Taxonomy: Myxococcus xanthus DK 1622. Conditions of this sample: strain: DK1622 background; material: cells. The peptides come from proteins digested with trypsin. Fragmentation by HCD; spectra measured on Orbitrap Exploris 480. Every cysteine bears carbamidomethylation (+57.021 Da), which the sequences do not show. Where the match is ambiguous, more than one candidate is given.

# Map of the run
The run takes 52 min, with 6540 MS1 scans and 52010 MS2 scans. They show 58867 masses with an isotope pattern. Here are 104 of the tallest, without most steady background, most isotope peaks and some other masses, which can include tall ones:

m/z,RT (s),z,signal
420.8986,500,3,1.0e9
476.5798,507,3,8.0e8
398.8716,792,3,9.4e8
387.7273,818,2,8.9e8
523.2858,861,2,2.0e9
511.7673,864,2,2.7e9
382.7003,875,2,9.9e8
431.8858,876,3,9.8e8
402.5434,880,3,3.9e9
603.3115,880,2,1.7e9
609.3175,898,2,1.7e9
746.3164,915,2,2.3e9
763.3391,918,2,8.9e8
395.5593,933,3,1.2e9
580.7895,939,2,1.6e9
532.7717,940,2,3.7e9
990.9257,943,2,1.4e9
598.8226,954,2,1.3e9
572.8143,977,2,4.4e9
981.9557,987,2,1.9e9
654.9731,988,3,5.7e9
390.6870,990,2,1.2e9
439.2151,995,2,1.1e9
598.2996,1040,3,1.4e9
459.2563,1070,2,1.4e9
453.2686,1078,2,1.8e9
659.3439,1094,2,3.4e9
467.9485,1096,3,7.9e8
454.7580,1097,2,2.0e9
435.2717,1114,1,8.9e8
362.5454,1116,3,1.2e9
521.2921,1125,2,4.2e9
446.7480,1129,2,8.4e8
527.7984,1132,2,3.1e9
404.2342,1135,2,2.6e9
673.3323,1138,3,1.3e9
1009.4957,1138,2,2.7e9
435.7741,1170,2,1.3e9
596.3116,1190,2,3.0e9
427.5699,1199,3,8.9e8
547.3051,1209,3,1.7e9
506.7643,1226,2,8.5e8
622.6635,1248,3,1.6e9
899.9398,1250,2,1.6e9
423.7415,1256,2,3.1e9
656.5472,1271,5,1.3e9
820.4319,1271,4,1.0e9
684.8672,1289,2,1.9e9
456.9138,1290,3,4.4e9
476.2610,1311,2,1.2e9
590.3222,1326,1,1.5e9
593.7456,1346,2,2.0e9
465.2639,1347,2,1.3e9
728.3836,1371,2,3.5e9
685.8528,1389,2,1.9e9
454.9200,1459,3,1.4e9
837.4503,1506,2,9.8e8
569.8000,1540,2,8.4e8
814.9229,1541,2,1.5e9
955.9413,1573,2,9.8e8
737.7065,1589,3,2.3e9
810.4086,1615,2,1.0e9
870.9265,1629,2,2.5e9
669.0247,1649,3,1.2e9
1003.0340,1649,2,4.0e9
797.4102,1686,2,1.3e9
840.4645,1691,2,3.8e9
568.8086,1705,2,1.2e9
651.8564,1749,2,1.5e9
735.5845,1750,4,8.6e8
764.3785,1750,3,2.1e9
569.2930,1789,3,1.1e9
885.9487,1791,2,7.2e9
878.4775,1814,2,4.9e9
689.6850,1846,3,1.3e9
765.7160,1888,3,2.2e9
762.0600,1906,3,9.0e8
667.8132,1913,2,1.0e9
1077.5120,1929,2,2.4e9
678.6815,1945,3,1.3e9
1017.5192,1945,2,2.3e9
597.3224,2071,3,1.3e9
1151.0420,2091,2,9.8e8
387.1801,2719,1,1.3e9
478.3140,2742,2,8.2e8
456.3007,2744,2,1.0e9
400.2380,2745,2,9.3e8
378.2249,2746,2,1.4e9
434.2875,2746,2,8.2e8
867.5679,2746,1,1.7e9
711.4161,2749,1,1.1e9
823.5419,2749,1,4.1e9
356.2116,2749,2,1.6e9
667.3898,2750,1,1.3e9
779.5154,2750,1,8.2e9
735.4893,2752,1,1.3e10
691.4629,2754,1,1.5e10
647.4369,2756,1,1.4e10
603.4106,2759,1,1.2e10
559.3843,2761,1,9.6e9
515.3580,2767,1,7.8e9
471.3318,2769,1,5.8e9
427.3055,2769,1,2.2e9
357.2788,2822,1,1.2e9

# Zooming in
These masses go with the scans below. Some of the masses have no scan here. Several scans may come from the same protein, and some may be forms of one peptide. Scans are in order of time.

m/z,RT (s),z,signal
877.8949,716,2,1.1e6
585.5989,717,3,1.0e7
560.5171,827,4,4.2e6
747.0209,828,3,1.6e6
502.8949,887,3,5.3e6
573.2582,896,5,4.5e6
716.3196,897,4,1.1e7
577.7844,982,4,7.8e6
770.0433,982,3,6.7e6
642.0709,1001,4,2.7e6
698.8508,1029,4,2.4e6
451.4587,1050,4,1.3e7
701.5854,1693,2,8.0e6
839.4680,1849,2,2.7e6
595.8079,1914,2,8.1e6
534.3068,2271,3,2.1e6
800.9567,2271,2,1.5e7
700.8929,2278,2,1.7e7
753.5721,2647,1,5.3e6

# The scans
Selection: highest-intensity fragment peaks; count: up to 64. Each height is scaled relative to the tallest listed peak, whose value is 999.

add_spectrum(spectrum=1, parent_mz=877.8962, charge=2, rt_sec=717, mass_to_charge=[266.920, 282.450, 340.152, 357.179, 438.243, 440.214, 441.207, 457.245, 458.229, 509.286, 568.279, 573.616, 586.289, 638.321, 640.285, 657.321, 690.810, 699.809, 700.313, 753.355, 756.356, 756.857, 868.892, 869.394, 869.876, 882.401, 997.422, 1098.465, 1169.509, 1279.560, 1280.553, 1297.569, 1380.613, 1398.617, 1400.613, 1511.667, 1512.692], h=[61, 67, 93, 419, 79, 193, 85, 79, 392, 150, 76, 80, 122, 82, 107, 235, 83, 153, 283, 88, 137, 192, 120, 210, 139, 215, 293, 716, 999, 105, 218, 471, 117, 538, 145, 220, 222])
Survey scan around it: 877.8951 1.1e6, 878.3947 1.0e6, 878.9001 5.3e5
Candidates, best first: {"DQLTQATDEDEAGHPK": "99%"}
From: Uncharacterized protein (MXAN_7134, Q1CWH6)
Matched peaks:
- 340.152: b3-NH3
- 357.179: b3
- 438.243: y4
- 440.214: b4-H2O
- 458.229: b4
- 509.286: y5
- 568.279: b5-H2O
- 586.289: b5
- 638.321: y6
- 640.285: b6-NH3
- 657.321: b6
- 690.810: y13-H2O++
- 699.809: y13++
- 753.355: y7
- 756.356: y14++
- 756.857: y14++ isotope
- 868.892: prec-H2O++
- 869.394: prec-NH3++
- 882.401: y8
- 997.422: y9
- 1098.465: y10
- 1169.509: y11
- 1279.560: y12-H2O
- 1280.553: y12-NH3
- 1297.569: y12
- 1380.613: y13-H2O
- 1398.617: y13

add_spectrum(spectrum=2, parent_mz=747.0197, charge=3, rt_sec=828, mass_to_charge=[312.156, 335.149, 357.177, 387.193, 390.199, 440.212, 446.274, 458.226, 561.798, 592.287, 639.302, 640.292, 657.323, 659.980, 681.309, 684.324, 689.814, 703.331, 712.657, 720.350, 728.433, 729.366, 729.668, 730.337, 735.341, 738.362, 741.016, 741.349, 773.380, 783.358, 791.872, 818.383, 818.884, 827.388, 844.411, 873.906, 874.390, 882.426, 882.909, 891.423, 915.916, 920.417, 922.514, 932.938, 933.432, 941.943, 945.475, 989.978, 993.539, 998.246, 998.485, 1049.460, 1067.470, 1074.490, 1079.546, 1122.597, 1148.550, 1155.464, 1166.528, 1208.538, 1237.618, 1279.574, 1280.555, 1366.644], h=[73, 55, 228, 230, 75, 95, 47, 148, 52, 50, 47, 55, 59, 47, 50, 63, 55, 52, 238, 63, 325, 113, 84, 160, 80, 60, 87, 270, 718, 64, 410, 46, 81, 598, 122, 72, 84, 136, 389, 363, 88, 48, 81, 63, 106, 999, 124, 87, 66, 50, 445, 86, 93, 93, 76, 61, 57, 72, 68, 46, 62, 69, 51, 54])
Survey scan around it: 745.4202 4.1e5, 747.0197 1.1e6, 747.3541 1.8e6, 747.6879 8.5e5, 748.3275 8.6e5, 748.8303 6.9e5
Relative to scan 1, this peptide measures about 484.26 Da heavier. Recurring here: that scan's b3, b4 and b6. Shifted by that mass: that scan's y4 to 922.514 (y8 here), y5 to 993.539 (y9 here), y6 to 1122.597 (y10 here), y7 to 1237.618 (y11 here), y8 to 1366.644 (y12 here).
Candidates, best first: {"DQLTQATDEDEAGHPKLNEK": "99%"}
From: Uncharacterized protein (MXAN_7134, Q1CWH6)
Matched peaks:
- 357.177: b3
- 390.199: y3
- 440.212: b4-H2O
- 458.226: b4
- 561.798: y10++
- 639.302: b6-H2O
- 640.292: b6-NH3
- 657.323: b6
- 728.433: y6
- 741.016: prec-H2O+++
- 741.349: y13++
- 783.358: y14-NH3++
- 791.872: y14++
- 818.383: y15-H2O++
- 818.884: y15-NH3++
- 827.388: y15++
- 882.426: y16-H2O++
- 882.909: y16-NH3++
- 891.423: y16++
- 922.514: y8
- 932.938: y17-H2O++
- 933.432: y17-NH3++
- 941.943: y17++
- 989.978: y18-NH3++
- 993.539: y9
- 998.485: y18++
- 1122.597: y10
- 1237.618: y11
- 1366.644: y12

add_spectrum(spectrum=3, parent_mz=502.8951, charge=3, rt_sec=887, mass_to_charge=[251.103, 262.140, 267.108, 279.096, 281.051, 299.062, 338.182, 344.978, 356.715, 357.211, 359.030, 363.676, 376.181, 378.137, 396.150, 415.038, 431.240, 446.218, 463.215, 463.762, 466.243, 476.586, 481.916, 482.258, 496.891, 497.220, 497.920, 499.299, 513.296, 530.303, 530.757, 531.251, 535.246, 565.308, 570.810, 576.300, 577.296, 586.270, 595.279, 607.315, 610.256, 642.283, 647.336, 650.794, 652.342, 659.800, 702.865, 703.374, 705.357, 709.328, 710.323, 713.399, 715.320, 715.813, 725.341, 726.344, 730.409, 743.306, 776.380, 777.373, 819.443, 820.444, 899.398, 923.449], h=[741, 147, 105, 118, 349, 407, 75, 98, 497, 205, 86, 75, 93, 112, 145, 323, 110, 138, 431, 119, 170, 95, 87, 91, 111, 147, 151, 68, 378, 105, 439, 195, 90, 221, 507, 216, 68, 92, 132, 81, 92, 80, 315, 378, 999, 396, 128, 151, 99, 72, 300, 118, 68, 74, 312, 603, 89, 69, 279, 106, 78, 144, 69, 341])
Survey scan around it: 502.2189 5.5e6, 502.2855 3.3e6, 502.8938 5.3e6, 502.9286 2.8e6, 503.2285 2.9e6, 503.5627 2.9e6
Candidates, best first: {"STEEHFEALSNDK": "99%"}
From: Uncharacterized protein (MXAN_7134, Q1CWH6)
Matched peaks:
- 262.140: y2
- 376.181: y3
- 396.150: internal EEH
- 463.215: y4
- 496.891: prec-H2O+++
- 497.220: prec-NH3+++
- 530.757: y9++
- 576.300: y5
- 586.270: y10-H2O++
- 595.279: y10++
- 647.336: y6
- 650.794: y11-H2O++
- 659.800: y11++
- 710.323: y12++
- 776.380: y7
- 923.449: y8

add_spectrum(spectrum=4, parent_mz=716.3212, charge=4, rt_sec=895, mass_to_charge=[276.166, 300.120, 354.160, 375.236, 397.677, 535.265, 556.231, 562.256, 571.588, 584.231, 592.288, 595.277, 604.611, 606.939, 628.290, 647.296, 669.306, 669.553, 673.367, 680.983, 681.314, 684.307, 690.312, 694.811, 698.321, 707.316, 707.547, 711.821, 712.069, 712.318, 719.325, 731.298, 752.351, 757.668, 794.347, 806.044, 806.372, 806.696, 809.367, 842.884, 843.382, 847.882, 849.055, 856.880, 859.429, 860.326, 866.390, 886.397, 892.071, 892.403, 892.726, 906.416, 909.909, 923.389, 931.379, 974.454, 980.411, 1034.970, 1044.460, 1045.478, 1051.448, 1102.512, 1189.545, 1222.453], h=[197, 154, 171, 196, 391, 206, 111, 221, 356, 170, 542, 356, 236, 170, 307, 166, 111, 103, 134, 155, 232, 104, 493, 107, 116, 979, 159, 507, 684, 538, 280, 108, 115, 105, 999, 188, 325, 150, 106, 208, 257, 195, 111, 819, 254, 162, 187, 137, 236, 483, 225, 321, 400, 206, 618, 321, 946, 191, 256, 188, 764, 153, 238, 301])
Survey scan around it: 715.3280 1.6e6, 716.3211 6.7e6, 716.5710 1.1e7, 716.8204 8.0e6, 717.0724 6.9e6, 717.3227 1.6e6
Candidates, best first: {"STEEHFEALSNDKSHVAGESN[Deamidated]GCVTR": "99%"}
From: Uncharacterized protein (MXAN_7134, Q1CWH6)
Matched peaks:
- 276.166: y2
- 300.120: b3-H2O
- 354.160: y6++
- 375.236: y3
- 397.677: y7++
- 535.265: y4
- 571.588: b15+++
- 584.231: b5
- 592.288: y5
- 604.611: b16+++
- 606.939: y17+++
- 628.290: b17+++
- 647.296: b18+++
- 690.312: b19+++
- 707.316: y6
- 711.821: prec-H2O++++
- 712.069: prec-NH3++++
- 712.318: prec-NH3++++ isotope
- 719.325: b20+++
- 731.298: b6
- 757.668: b21+++
- 794.347: y7
- 806.044: y22+++
- 806.372: y22+++ isotope
- 809.367: y15++
- 847.882: b15-H2O++
- 849.055: y23+++
- 856.880: b15++
- 866.390: y16++
- 892.071: y24+++
- 892.403: y24+++ isotope
- 906.416: b16++
- 909.909: y17++
- 923.389: y8
- 931.379: b8
- 980.411: y9
- 1034.970: b19++
- 1044.460: b9
- 1051.448: y10

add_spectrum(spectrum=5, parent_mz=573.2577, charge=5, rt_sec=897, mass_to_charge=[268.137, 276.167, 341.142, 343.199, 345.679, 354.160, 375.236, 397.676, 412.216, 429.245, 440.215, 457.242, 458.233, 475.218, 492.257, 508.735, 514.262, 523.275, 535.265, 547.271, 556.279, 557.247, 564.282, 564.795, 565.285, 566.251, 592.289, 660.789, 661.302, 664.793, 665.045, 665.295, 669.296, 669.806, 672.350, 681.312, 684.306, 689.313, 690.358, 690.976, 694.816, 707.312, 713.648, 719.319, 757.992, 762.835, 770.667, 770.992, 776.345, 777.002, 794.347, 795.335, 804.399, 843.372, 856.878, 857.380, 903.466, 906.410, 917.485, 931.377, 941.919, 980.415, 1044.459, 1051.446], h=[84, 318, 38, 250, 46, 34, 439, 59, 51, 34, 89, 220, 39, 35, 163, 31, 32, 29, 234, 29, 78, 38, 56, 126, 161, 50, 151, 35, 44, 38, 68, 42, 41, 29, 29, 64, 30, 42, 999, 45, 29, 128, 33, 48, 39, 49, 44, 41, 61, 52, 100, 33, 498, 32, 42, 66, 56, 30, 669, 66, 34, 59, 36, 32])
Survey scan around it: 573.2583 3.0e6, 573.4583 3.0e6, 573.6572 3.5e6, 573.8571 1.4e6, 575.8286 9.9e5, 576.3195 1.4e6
The same neutral mass as scan 4, at another charge and at about the same time. Recurring here: scan 4's y4, y5, y6, y6++, y7, y7++, y9 and y10.
Candidates, best first: {"STEEHFEALSNDKSHVAGESN[Deamidated]GCVTR": "90%"}
From: Uncharacterized protein (MXAN_7134, Q1CWH6)
Matched peaks:
- 268.137: y4++
- 276.167: y2
- 354.160: y6++
- 375.236: y3
- 397.676: y7++
- 535.265: y4
- 557.247: b10-H2O++
- 566.251: b10++
- 592.289: y5
- 689.313: y6-H2O
- 707.312: y6
- 719.319: b20+++
- 776.345: y7-H2O
- 794.347: y7
- 856.878: b15++
- 857.380: y16-H2O++
- 906.410: b16++
- 931.377: b8
- 941.919: b17++
- 980.415: y9
- 1044.459: b9
- 1051.446: y10

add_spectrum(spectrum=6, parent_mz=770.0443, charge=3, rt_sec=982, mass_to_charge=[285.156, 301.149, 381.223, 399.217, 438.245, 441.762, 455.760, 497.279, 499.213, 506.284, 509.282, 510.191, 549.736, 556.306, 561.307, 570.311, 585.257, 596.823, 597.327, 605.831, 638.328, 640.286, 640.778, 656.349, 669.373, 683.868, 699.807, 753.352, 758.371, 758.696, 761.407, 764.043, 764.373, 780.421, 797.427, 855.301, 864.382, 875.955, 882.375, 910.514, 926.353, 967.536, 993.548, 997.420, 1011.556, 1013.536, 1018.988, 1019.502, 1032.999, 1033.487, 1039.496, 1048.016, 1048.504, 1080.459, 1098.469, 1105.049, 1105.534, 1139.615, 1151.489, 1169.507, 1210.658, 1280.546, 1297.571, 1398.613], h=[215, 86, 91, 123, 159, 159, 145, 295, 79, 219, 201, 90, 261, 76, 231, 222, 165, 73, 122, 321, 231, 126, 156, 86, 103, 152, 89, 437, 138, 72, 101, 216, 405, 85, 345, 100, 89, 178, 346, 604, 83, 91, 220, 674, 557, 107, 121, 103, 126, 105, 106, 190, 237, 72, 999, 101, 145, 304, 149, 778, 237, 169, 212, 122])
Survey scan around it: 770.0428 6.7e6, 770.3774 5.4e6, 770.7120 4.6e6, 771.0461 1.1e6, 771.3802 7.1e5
Relative to scan 1, the neutral mass is about 553.33 Da heavier. Recurring here: scan 1's y6, y7, y9, y10, y11, y12, y13 and y13++. Moved by the same mass: scan 1's b3 to 910.514 (b8 here), b4 to 1011.556 (b9 here), b5 to 1139.615 (b10 here), b6 to 1210.658 (b11 here).
Candidates, best first: {"VNAIRDQLTQATDEDEAGHPK": "99%"}
From: Uncharacterized protein (MXAN_7134, Q1CWH6)
Matched peaks:
- 285.156: b3
- 301.149: internal TQA
- 381.223: y3
- 399.217: b7++
- 438.245: y4
- 455.760: b8++
- 497.279: b9-H2O++
- 499.213: y9++
- 506.284: b9++
- 509.282: y5
- 549.736: y10++
- 561.307: b10-H2O++
- 570.311: b10++
- 585.257: y11++
- 596.823: b11-H2O++
- 597.327: b11-NH3++
- 605.831: b11++
- 638.328: y6
- 640.286: y12-H2O++
- 640.778: y12-NH3++
- 656.349: b12++
- 669.373: b6
- 699.807: y13++
- 753.352: y7
- 764.043: prec-H2O+++
- 764.373: prec-NH3+++
- 797.427: b7
- 864.382: y8-H2O
- 910.514: b8
- 993.548: b9-H2O
- 997.420: y9
- 1011.556: b9
- 1032.999: b19++
- 1039.496: y19-NH3++
- 1048.016: y19++
- 1080.459: y10-H2O
- 1098.469: y10
- 1139.615: b10
- 1151.489: y11-H2O
- 1169.507: y11
- 1210.658: b11
- 1280.546: y12-NH3
- 1297.571: y12
- 1398.613: y13

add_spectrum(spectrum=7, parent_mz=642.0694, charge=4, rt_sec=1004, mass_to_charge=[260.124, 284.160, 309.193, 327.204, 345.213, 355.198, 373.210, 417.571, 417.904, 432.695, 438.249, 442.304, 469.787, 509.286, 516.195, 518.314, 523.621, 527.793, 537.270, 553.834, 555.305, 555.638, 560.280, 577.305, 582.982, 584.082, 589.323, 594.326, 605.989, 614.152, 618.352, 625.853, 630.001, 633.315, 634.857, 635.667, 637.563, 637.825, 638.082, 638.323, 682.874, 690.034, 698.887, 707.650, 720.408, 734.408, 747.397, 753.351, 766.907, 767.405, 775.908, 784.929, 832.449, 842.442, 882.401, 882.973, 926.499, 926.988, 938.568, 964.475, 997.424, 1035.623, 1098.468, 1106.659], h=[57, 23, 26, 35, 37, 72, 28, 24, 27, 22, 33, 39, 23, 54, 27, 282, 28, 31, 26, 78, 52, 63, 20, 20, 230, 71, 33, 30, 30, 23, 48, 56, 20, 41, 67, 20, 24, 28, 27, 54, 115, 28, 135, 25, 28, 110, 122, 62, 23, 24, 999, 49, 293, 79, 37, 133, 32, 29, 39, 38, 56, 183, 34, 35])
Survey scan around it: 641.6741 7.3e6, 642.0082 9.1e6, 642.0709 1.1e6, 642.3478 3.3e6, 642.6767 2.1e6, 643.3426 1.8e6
Compared with scan 6, the neutral mass is about 257.14 Da heavier. Shared peaks include scan 6's y4, y5, y6, y7, y9 and y10. Moved by the same mass, divided by the ion's charge: scan 6's b7++ to 527.793 (b9++ here), b9++ to 634.857 (b11++ here), b10++ to 698.887 (b12++ here), b11++ to 734.408 (b13++ here), b12++ to 784.929 (b14++ here).
Candidates, best first: {"TRVNAIRDQLTQATDEDEAGHPK": "99%"}
From: Uncharacterized protein (MXAN_7134, Q1CWH6)
Matched peaks:
- 432.695: y8-H2O++
- 438.249: y4
- 509.286: y5
- 523.621: b14+++
- 527.793: b9++
- 625.853: b11-H2O++
- 634.857: b11++
- 637.563: prec-H2O++++
- 637.825: prec-NH3++++
- 638.323: y6
- 698.887: b12++
- 734.408: b13++
- 753.351: y7
- 784.929: b14++
- 842.442: b15++
- 882.401: y8
- 964.475: b17++
- 997.424: y9
- 1098.468: y10
Further peaks fit a co-eluting peptide: ASTLGEEEAPPKEAAPVVK (3+), giving b3 260.124, b4 373.210, y4 442.304, y9 938.568, y10 1035.623, y11 1106.659

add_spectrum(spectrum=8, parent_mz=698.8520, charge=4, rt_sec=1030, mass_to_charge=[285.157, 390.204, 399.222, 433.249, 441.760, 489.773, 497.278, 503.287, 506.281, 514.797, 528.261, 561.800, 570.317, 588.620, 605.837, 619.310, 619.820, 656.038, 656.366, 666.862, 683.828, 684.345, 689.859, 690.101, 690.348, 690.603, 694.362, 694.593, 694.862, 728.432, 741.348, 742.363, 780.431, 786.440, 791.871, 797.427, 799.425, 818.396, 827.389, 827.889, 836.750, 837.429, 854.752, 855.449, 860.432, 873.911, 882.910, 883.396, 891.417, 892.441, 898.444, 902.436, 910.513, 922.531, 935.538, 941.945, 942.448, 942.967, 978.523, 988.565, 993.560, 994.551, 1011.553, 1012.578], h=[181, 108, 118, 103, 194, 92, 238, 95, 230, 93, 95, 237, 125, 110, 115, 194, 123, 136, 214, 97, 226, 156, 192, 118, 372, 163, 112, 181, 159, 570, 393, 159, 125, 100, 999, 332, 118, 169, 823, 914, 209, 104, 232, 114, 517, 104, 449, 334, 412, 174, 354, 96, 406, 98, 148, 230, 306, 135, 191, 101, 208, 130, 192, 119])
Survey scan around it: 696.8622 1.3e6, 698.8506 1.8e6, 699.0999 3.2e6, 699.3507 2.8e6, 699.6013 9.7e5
Relative to scan 6, this peptide measures about 484.27 Da heavier. Recurring here: that scan's b3, b7, b7++, b8, b9, b9++, b10++ and b11++. Moved by the same mass, divided by the ion's charge: scan 6's y5 to 993.560 (y9 here), y9++ to 741.348 (y13++ here), y10++ to 791.871 (y14++ here), y11++ to 827.389 (y15++ here), y13++ to 941.945 (y17++ here).
Candidates, best first: {"VNAIRDQLTQATDEDEAGHPKLNEK": "99%"}
From: Uncharacterized protein (MXAN_7134, Q1CWH6)
Matched peaks:
- 285.157: b3
- 390.204: y3
- 399.222: b7++
- 433.249: y7++
- 497.278: y9++
- 503.287: y4
- 506.281: b9++
- 561.800: y10++
- 570.317: b10++
- 605.837: b11++
- 619.310: y11++
- 656.366: b12++
- 683.828: y12++
- 694.593: prec-NH3++++
- 728.432: y6
- 741.348: y13++
- 791.871: y14++
- 797.427: b7
- 818.396: y15-H2O++
- 827.389: y15++
- 827.889: y15++ isotope
- 836.750: y22+++
- 860.432: y23+++
- 882.910: y16-NH3++
- 891.417: y16++
- 898.444: y24+++
- 910.513: b8
- 941.945: y17++
- 942.448: y17++ isotope
- 993.560: y9
- 1011.553: b9

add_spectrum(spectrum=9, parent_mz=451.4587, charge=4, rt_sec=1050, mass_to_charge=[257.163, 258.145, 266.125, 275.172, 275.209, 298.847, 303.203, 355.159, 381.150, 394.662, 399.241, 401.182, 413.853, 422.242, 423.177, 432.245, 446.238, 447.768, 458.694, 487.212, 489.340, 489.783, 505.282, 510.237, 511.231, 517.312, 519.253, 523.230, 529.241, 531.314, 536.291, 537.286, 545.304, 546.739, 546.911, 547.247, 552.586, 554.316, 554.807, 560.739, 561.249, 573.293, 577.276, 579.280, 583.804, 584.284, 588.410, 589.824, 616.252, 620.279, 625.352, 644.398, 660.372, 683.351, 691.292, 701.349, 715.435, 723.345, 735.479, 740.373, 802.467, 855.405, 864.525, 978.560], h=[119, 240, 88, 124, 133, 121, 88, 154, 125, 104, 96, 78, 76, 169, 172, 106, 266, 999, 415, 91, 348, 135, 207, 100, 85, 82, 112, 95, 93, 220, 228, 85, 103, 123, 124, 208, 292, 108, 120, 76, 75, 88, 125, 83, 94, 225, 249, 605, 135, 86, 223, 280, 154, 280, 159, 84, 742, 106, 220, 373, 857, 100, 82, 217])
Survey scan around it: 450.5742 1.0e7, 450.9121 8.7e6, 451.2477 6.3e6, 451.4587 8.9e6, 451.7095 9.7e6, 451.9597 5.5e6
Candidates, best first: {"FAGHDYKEN[Deamidated]GFNFQK": "95%"}
From: Uncharacterized protein (MXAN_7134, Q1CWH6)
Matched peaks:
- 257.163: y2-H2O
- 258.145: y2-NH3
- 266.125: internal AGH
- 275.172: y2
- 355.159: b9+++
- 381.150: internal AGHD
- 401.182: b7-H2O++
- 422.242: y3
- 423.177: b11+++
- 519.253: y4-NH3
- 523.230: b9-H2O++
- 536.291: y4
- 552.586: y14+++
- 560.739: b10++
- 683.351: y5
- 691.292: b6
- 723.345: y6-NH3
- 740.373: y6
- 855.405: y7

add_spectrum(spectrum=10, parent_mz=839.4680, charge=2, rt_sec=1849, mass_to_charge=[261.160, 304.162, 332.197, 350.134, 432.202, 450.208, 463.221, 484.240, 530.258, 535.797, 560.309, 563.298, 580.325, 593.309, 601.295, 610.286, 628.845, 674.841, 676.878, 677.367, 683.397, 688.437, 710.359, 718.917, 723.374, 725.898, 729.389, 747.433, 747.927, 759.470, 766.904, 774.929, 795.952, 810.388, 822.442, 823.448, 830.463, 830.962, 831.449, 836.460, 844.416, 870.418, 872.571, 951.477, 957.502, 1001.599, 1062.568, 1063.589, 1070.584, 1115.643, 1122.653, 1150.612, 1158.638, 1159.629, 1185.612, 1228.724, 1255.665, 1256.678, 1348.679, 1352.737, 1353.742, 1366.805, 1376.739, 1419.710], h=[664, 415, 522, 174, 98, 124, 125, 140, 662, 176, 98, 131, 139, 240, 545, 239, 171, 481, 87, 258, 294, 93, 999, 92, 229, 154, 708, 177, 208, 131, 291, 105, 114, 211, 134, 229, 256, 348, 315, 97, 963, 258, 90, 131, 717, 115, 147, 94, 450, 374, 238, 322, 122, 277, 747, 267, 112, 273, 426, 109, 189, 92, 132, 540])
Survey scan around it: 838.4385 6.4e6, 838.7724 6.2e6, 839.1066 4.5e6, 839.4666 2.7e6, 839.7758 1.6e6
Candidates, best first: {"SPGAHLNELASLVTIR": "99%"}
From: Uncharacterized protein (MXAN_7134, Q1CWH6)
Matched peaks:
- 432.202: b5-H2O
- 450.208: b5
- 530.258: b11-H2O++
- 563.298: b6
- 683.397: y12++
- 688.437: y6
- 718.917: y13++
- 747.433: y14++
- 759.470: y7
- 795.952: y15++
- 830.463: prec-H2O++
- 830.962: prec-NH3++
- 872.571: y8
- 1001.599: y9
- 1115.643: y10
- 1228.724: y11

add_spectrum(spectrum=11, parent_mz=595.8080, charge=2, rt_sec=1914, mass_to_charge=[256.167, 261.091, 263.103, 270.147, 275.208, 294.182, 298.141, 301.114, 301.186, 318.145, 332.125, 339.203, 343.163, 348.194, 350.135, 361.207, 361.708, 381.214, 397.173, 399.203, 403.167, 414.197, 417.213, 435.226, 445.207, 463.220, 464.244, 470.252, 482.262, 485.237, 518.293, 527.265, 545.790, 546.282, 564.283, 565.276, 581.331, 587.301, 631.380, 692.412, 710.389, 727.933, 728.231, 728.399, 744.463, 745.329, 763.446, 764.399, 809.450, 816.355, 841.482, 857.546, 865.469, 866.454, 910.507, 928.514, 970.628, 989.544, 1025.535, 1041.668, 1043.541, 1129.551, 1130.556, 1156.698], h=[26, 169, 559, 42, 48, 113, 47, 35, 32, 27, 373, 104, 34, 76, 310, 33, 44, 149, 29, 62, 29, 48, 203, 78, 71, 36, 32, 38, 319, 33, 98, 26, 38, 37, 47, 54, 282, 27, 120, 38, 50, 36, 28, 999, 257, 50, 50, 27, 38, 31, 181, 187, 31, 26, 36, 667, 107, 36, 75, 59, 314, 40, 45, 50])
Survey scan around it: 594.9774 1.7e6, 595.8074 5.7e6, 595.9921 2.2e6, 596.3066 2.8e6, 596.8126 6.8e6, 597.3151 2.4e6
Candidates, best first: {"FDSIFVTSFK": "99%"}
From: Uncharacterized protein (MXAN_7134, Q1CWH6)
Matched peaks:
- 263.103: b2
- 294.182: y2
- 332.125: b3-H2O
- 348.194: internal SIF
- 350.135: b3
- 381.214: y3
- 435.226: a4
- 445.207: b4-H2O
- 463.220: b4
- 482.262: y4
- 581.331: y5
- 587.301: prec-NH3++
- 710.389: y6-H2O
- 728.399: y6
- 841.482: y7
- 910.507: y8-H2O
- 928.514: y8
- 1025.535: y9-H2O
- 1043.541: y9
Further peaks fit a co-eluting peptide: MEAALNDALILINEKK (3+), giving b2 261.091, y2 275.208, b4 403.167, y4 518.293, y5 631.380, y6 744.463, b8 816.355, y7 857.546, y8 970.628, y9 1041.668, y10 1156.698

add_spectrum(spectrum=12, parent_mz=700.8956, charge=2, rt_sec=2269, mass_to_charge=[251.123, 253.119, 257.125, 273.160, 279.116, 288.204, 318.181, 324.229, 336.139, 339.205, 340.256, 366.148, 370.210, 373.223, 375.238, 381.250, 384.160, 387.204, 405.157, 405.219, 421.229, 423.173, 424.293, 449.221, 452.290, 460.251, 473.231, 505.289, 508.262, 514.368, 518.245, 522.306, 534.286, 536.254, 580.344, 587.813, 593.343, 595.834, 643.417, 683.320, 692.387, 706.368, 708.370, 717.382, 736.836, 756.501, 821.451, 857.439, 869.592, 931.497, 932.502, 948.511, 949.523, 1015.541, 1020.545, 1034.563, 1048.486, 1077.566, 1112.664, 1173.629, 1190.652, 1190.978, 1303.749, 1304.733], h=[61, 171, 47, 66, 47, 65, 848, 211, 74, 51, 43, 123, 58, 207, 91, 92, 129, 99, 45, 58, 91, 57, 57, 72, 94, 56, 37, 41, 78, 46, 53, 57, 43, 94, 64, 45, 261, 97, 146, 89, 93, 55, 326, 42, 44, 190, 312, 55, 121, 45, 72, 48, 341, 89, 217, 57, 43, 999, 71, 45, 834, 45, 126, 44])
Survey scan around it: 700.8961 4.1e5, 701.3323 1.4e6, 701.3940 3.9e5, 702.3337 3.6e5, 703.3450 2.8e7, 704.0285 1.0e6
Candidates, best first: {"PLLGAQLDAFSLR": "99%"}
From: Uncharacterized protein (MXAN_7134, Q1CWH6)
Matched peaks:
- 257.125: internal GAQ
- 288.204: y2
- 324.229: b3
- 370.210: internal LGAQ
- 375.238: y3
- 381.250: b4
- 424.293: a5
- 452.290: b5
- 522.306: y4
- 580.344: b6
- 593.343: y5
- 595.834: y11++
- 692.387: prec-NH3++
- 708.370: y6
- 821.451: y7
- 931.497: y8-H2O
- 932.502: y8-NH3
- 949.523: y8
- 1020.545: y9
- 1077.566: y10
- 1173.629: y11-NH3
- 1190.652: y11
- 1303.749: y12

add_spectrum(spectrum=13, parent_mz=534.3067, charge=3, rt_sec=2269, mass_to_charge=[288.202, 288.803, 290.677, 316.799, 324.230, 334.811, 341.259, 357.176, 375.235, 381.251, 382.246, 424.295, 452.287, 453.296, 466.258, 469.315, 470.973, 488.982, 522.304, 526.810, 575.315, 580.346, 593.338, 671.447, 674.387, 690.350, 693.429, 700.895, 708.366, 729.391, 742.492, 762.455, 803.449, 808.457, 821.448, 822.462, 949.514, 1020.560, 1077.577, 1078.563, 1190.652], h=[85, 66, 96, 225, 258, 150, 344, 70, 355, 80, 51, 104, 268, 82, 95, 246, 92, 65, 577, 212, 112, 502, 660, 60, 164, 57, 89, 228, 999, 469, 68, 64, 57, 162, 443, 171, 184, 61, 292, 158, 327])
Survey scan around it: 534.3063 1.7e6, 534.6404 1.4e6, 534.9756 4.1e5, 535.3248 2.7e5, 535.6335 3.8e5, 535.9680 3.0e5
Against scan 12, this peptide measures about 200.12 Da heavier. Shared peaks include scan 12's y4, y5, y6, y7, y8, y9, y10 and y11.
Candidates, best first: {"TVPLLGAQLDAFSLR": "99%"}
From: Uncharacterized protein (MXAN_7134, Q1CWH6)
Matched peaks:
- 288.202: y2
- 324.230: internal PLL
- 357.176: internal QLD
- 375.235: y3
- 381.251: internal PLLG
- 452.287: internal PLLGA
- 466.258: y8-H2O++
- 522.304: y4
- 580.346: internal PLLGAQ
- 593.338: y5
- 690.350: y6-H2O
- 700.895: y13++
- 708.366: y6
- 762.455: b8-H2O
- 803.449: y7-H2O
- 821.448: y7
- 949.514: y8
- 1020.560: y9
- 1077.577: y10
- 1190.652: y11

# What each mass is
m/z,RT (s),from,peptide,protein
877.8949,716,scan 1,DQLTQATDEDEAGHPK,Uncharacterized protein (Q1CWH6)
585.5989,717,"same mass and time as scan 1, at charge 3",DQLTQATDEDEAGHPK,Uncharacterized protein (Q1CWH6)
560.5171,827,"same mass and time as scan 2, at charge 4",DQLTQATDEDEAGHPKLNEK,Uncharacterized protein (Q1CWH6)
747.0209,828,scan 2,DQLTQATDEDEAGHPKLNEK,Uncharacterized protein (Q1CWH6)
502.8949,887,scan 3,STEEHFEALSNDK,Uncharacterized protein (Q1CWH6)
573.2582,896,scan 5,STEEHFEALSNDKSHVAGESN[Deamidated]GCVTR,Uncharacterized protein (Q1CWH6)
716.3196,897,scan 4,STEEHFEALSNDKSHVAGESN[Deamidated]GCVTR,Uncharacterized protein (Q1CWH6)
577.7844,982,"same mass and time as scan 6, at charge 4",VNAIRDQLTQATDEDEAGHPK,Uncharacterized protein (Q1CWH6)
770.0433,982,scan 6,VNAIRDQLTQATDEDEAGHPK,Uncharacterized protein (Q1CWH6)
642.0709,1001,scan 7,TRVNAIRDQLTQATDEDEAGHPK,Uncharacterized protein (Q1CWH6)
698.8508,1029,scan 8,VNAIRDQLTQATDEDEAGHPKLNEK,Uncharacterized protein (Q1CWH6)
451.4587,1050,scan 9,FAGHDYKEN[Deamidated]GFNFQK,Uncharacterized protein (Q1CWH6)
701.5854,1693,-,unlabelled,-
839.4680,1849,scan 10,SPGAHLNELASLVTIR,Uncharacterized protein (Q1CWH6)
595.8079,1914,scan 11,FDSIFVTSFK,Uncharacterized protein (Q1CWH6)
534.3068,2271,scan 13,TVPLLGAQLDAFSLR,Uncharacterized protein (Q1CWH6)
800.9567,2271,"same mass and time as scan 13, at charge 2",TVPLLGAQLDAFSLR,Uncharacterized protein (Q1CWH6)
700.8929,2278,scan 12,PLLGAQLDAFSLR,Uncharacterized protein (Q1CWH6)
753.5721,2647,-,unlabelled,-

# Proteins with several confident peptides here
- Scans 1, 2, 3, 4, 5, 6, 7, 8, 9, 10, 11, 12 and 13: 12 peptides of Uncharacterized protein (MXAN_7134, Q1CWH6). These scans cover residues 2-27, 41-55, 78-87, 190-231 and 243-258 of its 258 residues.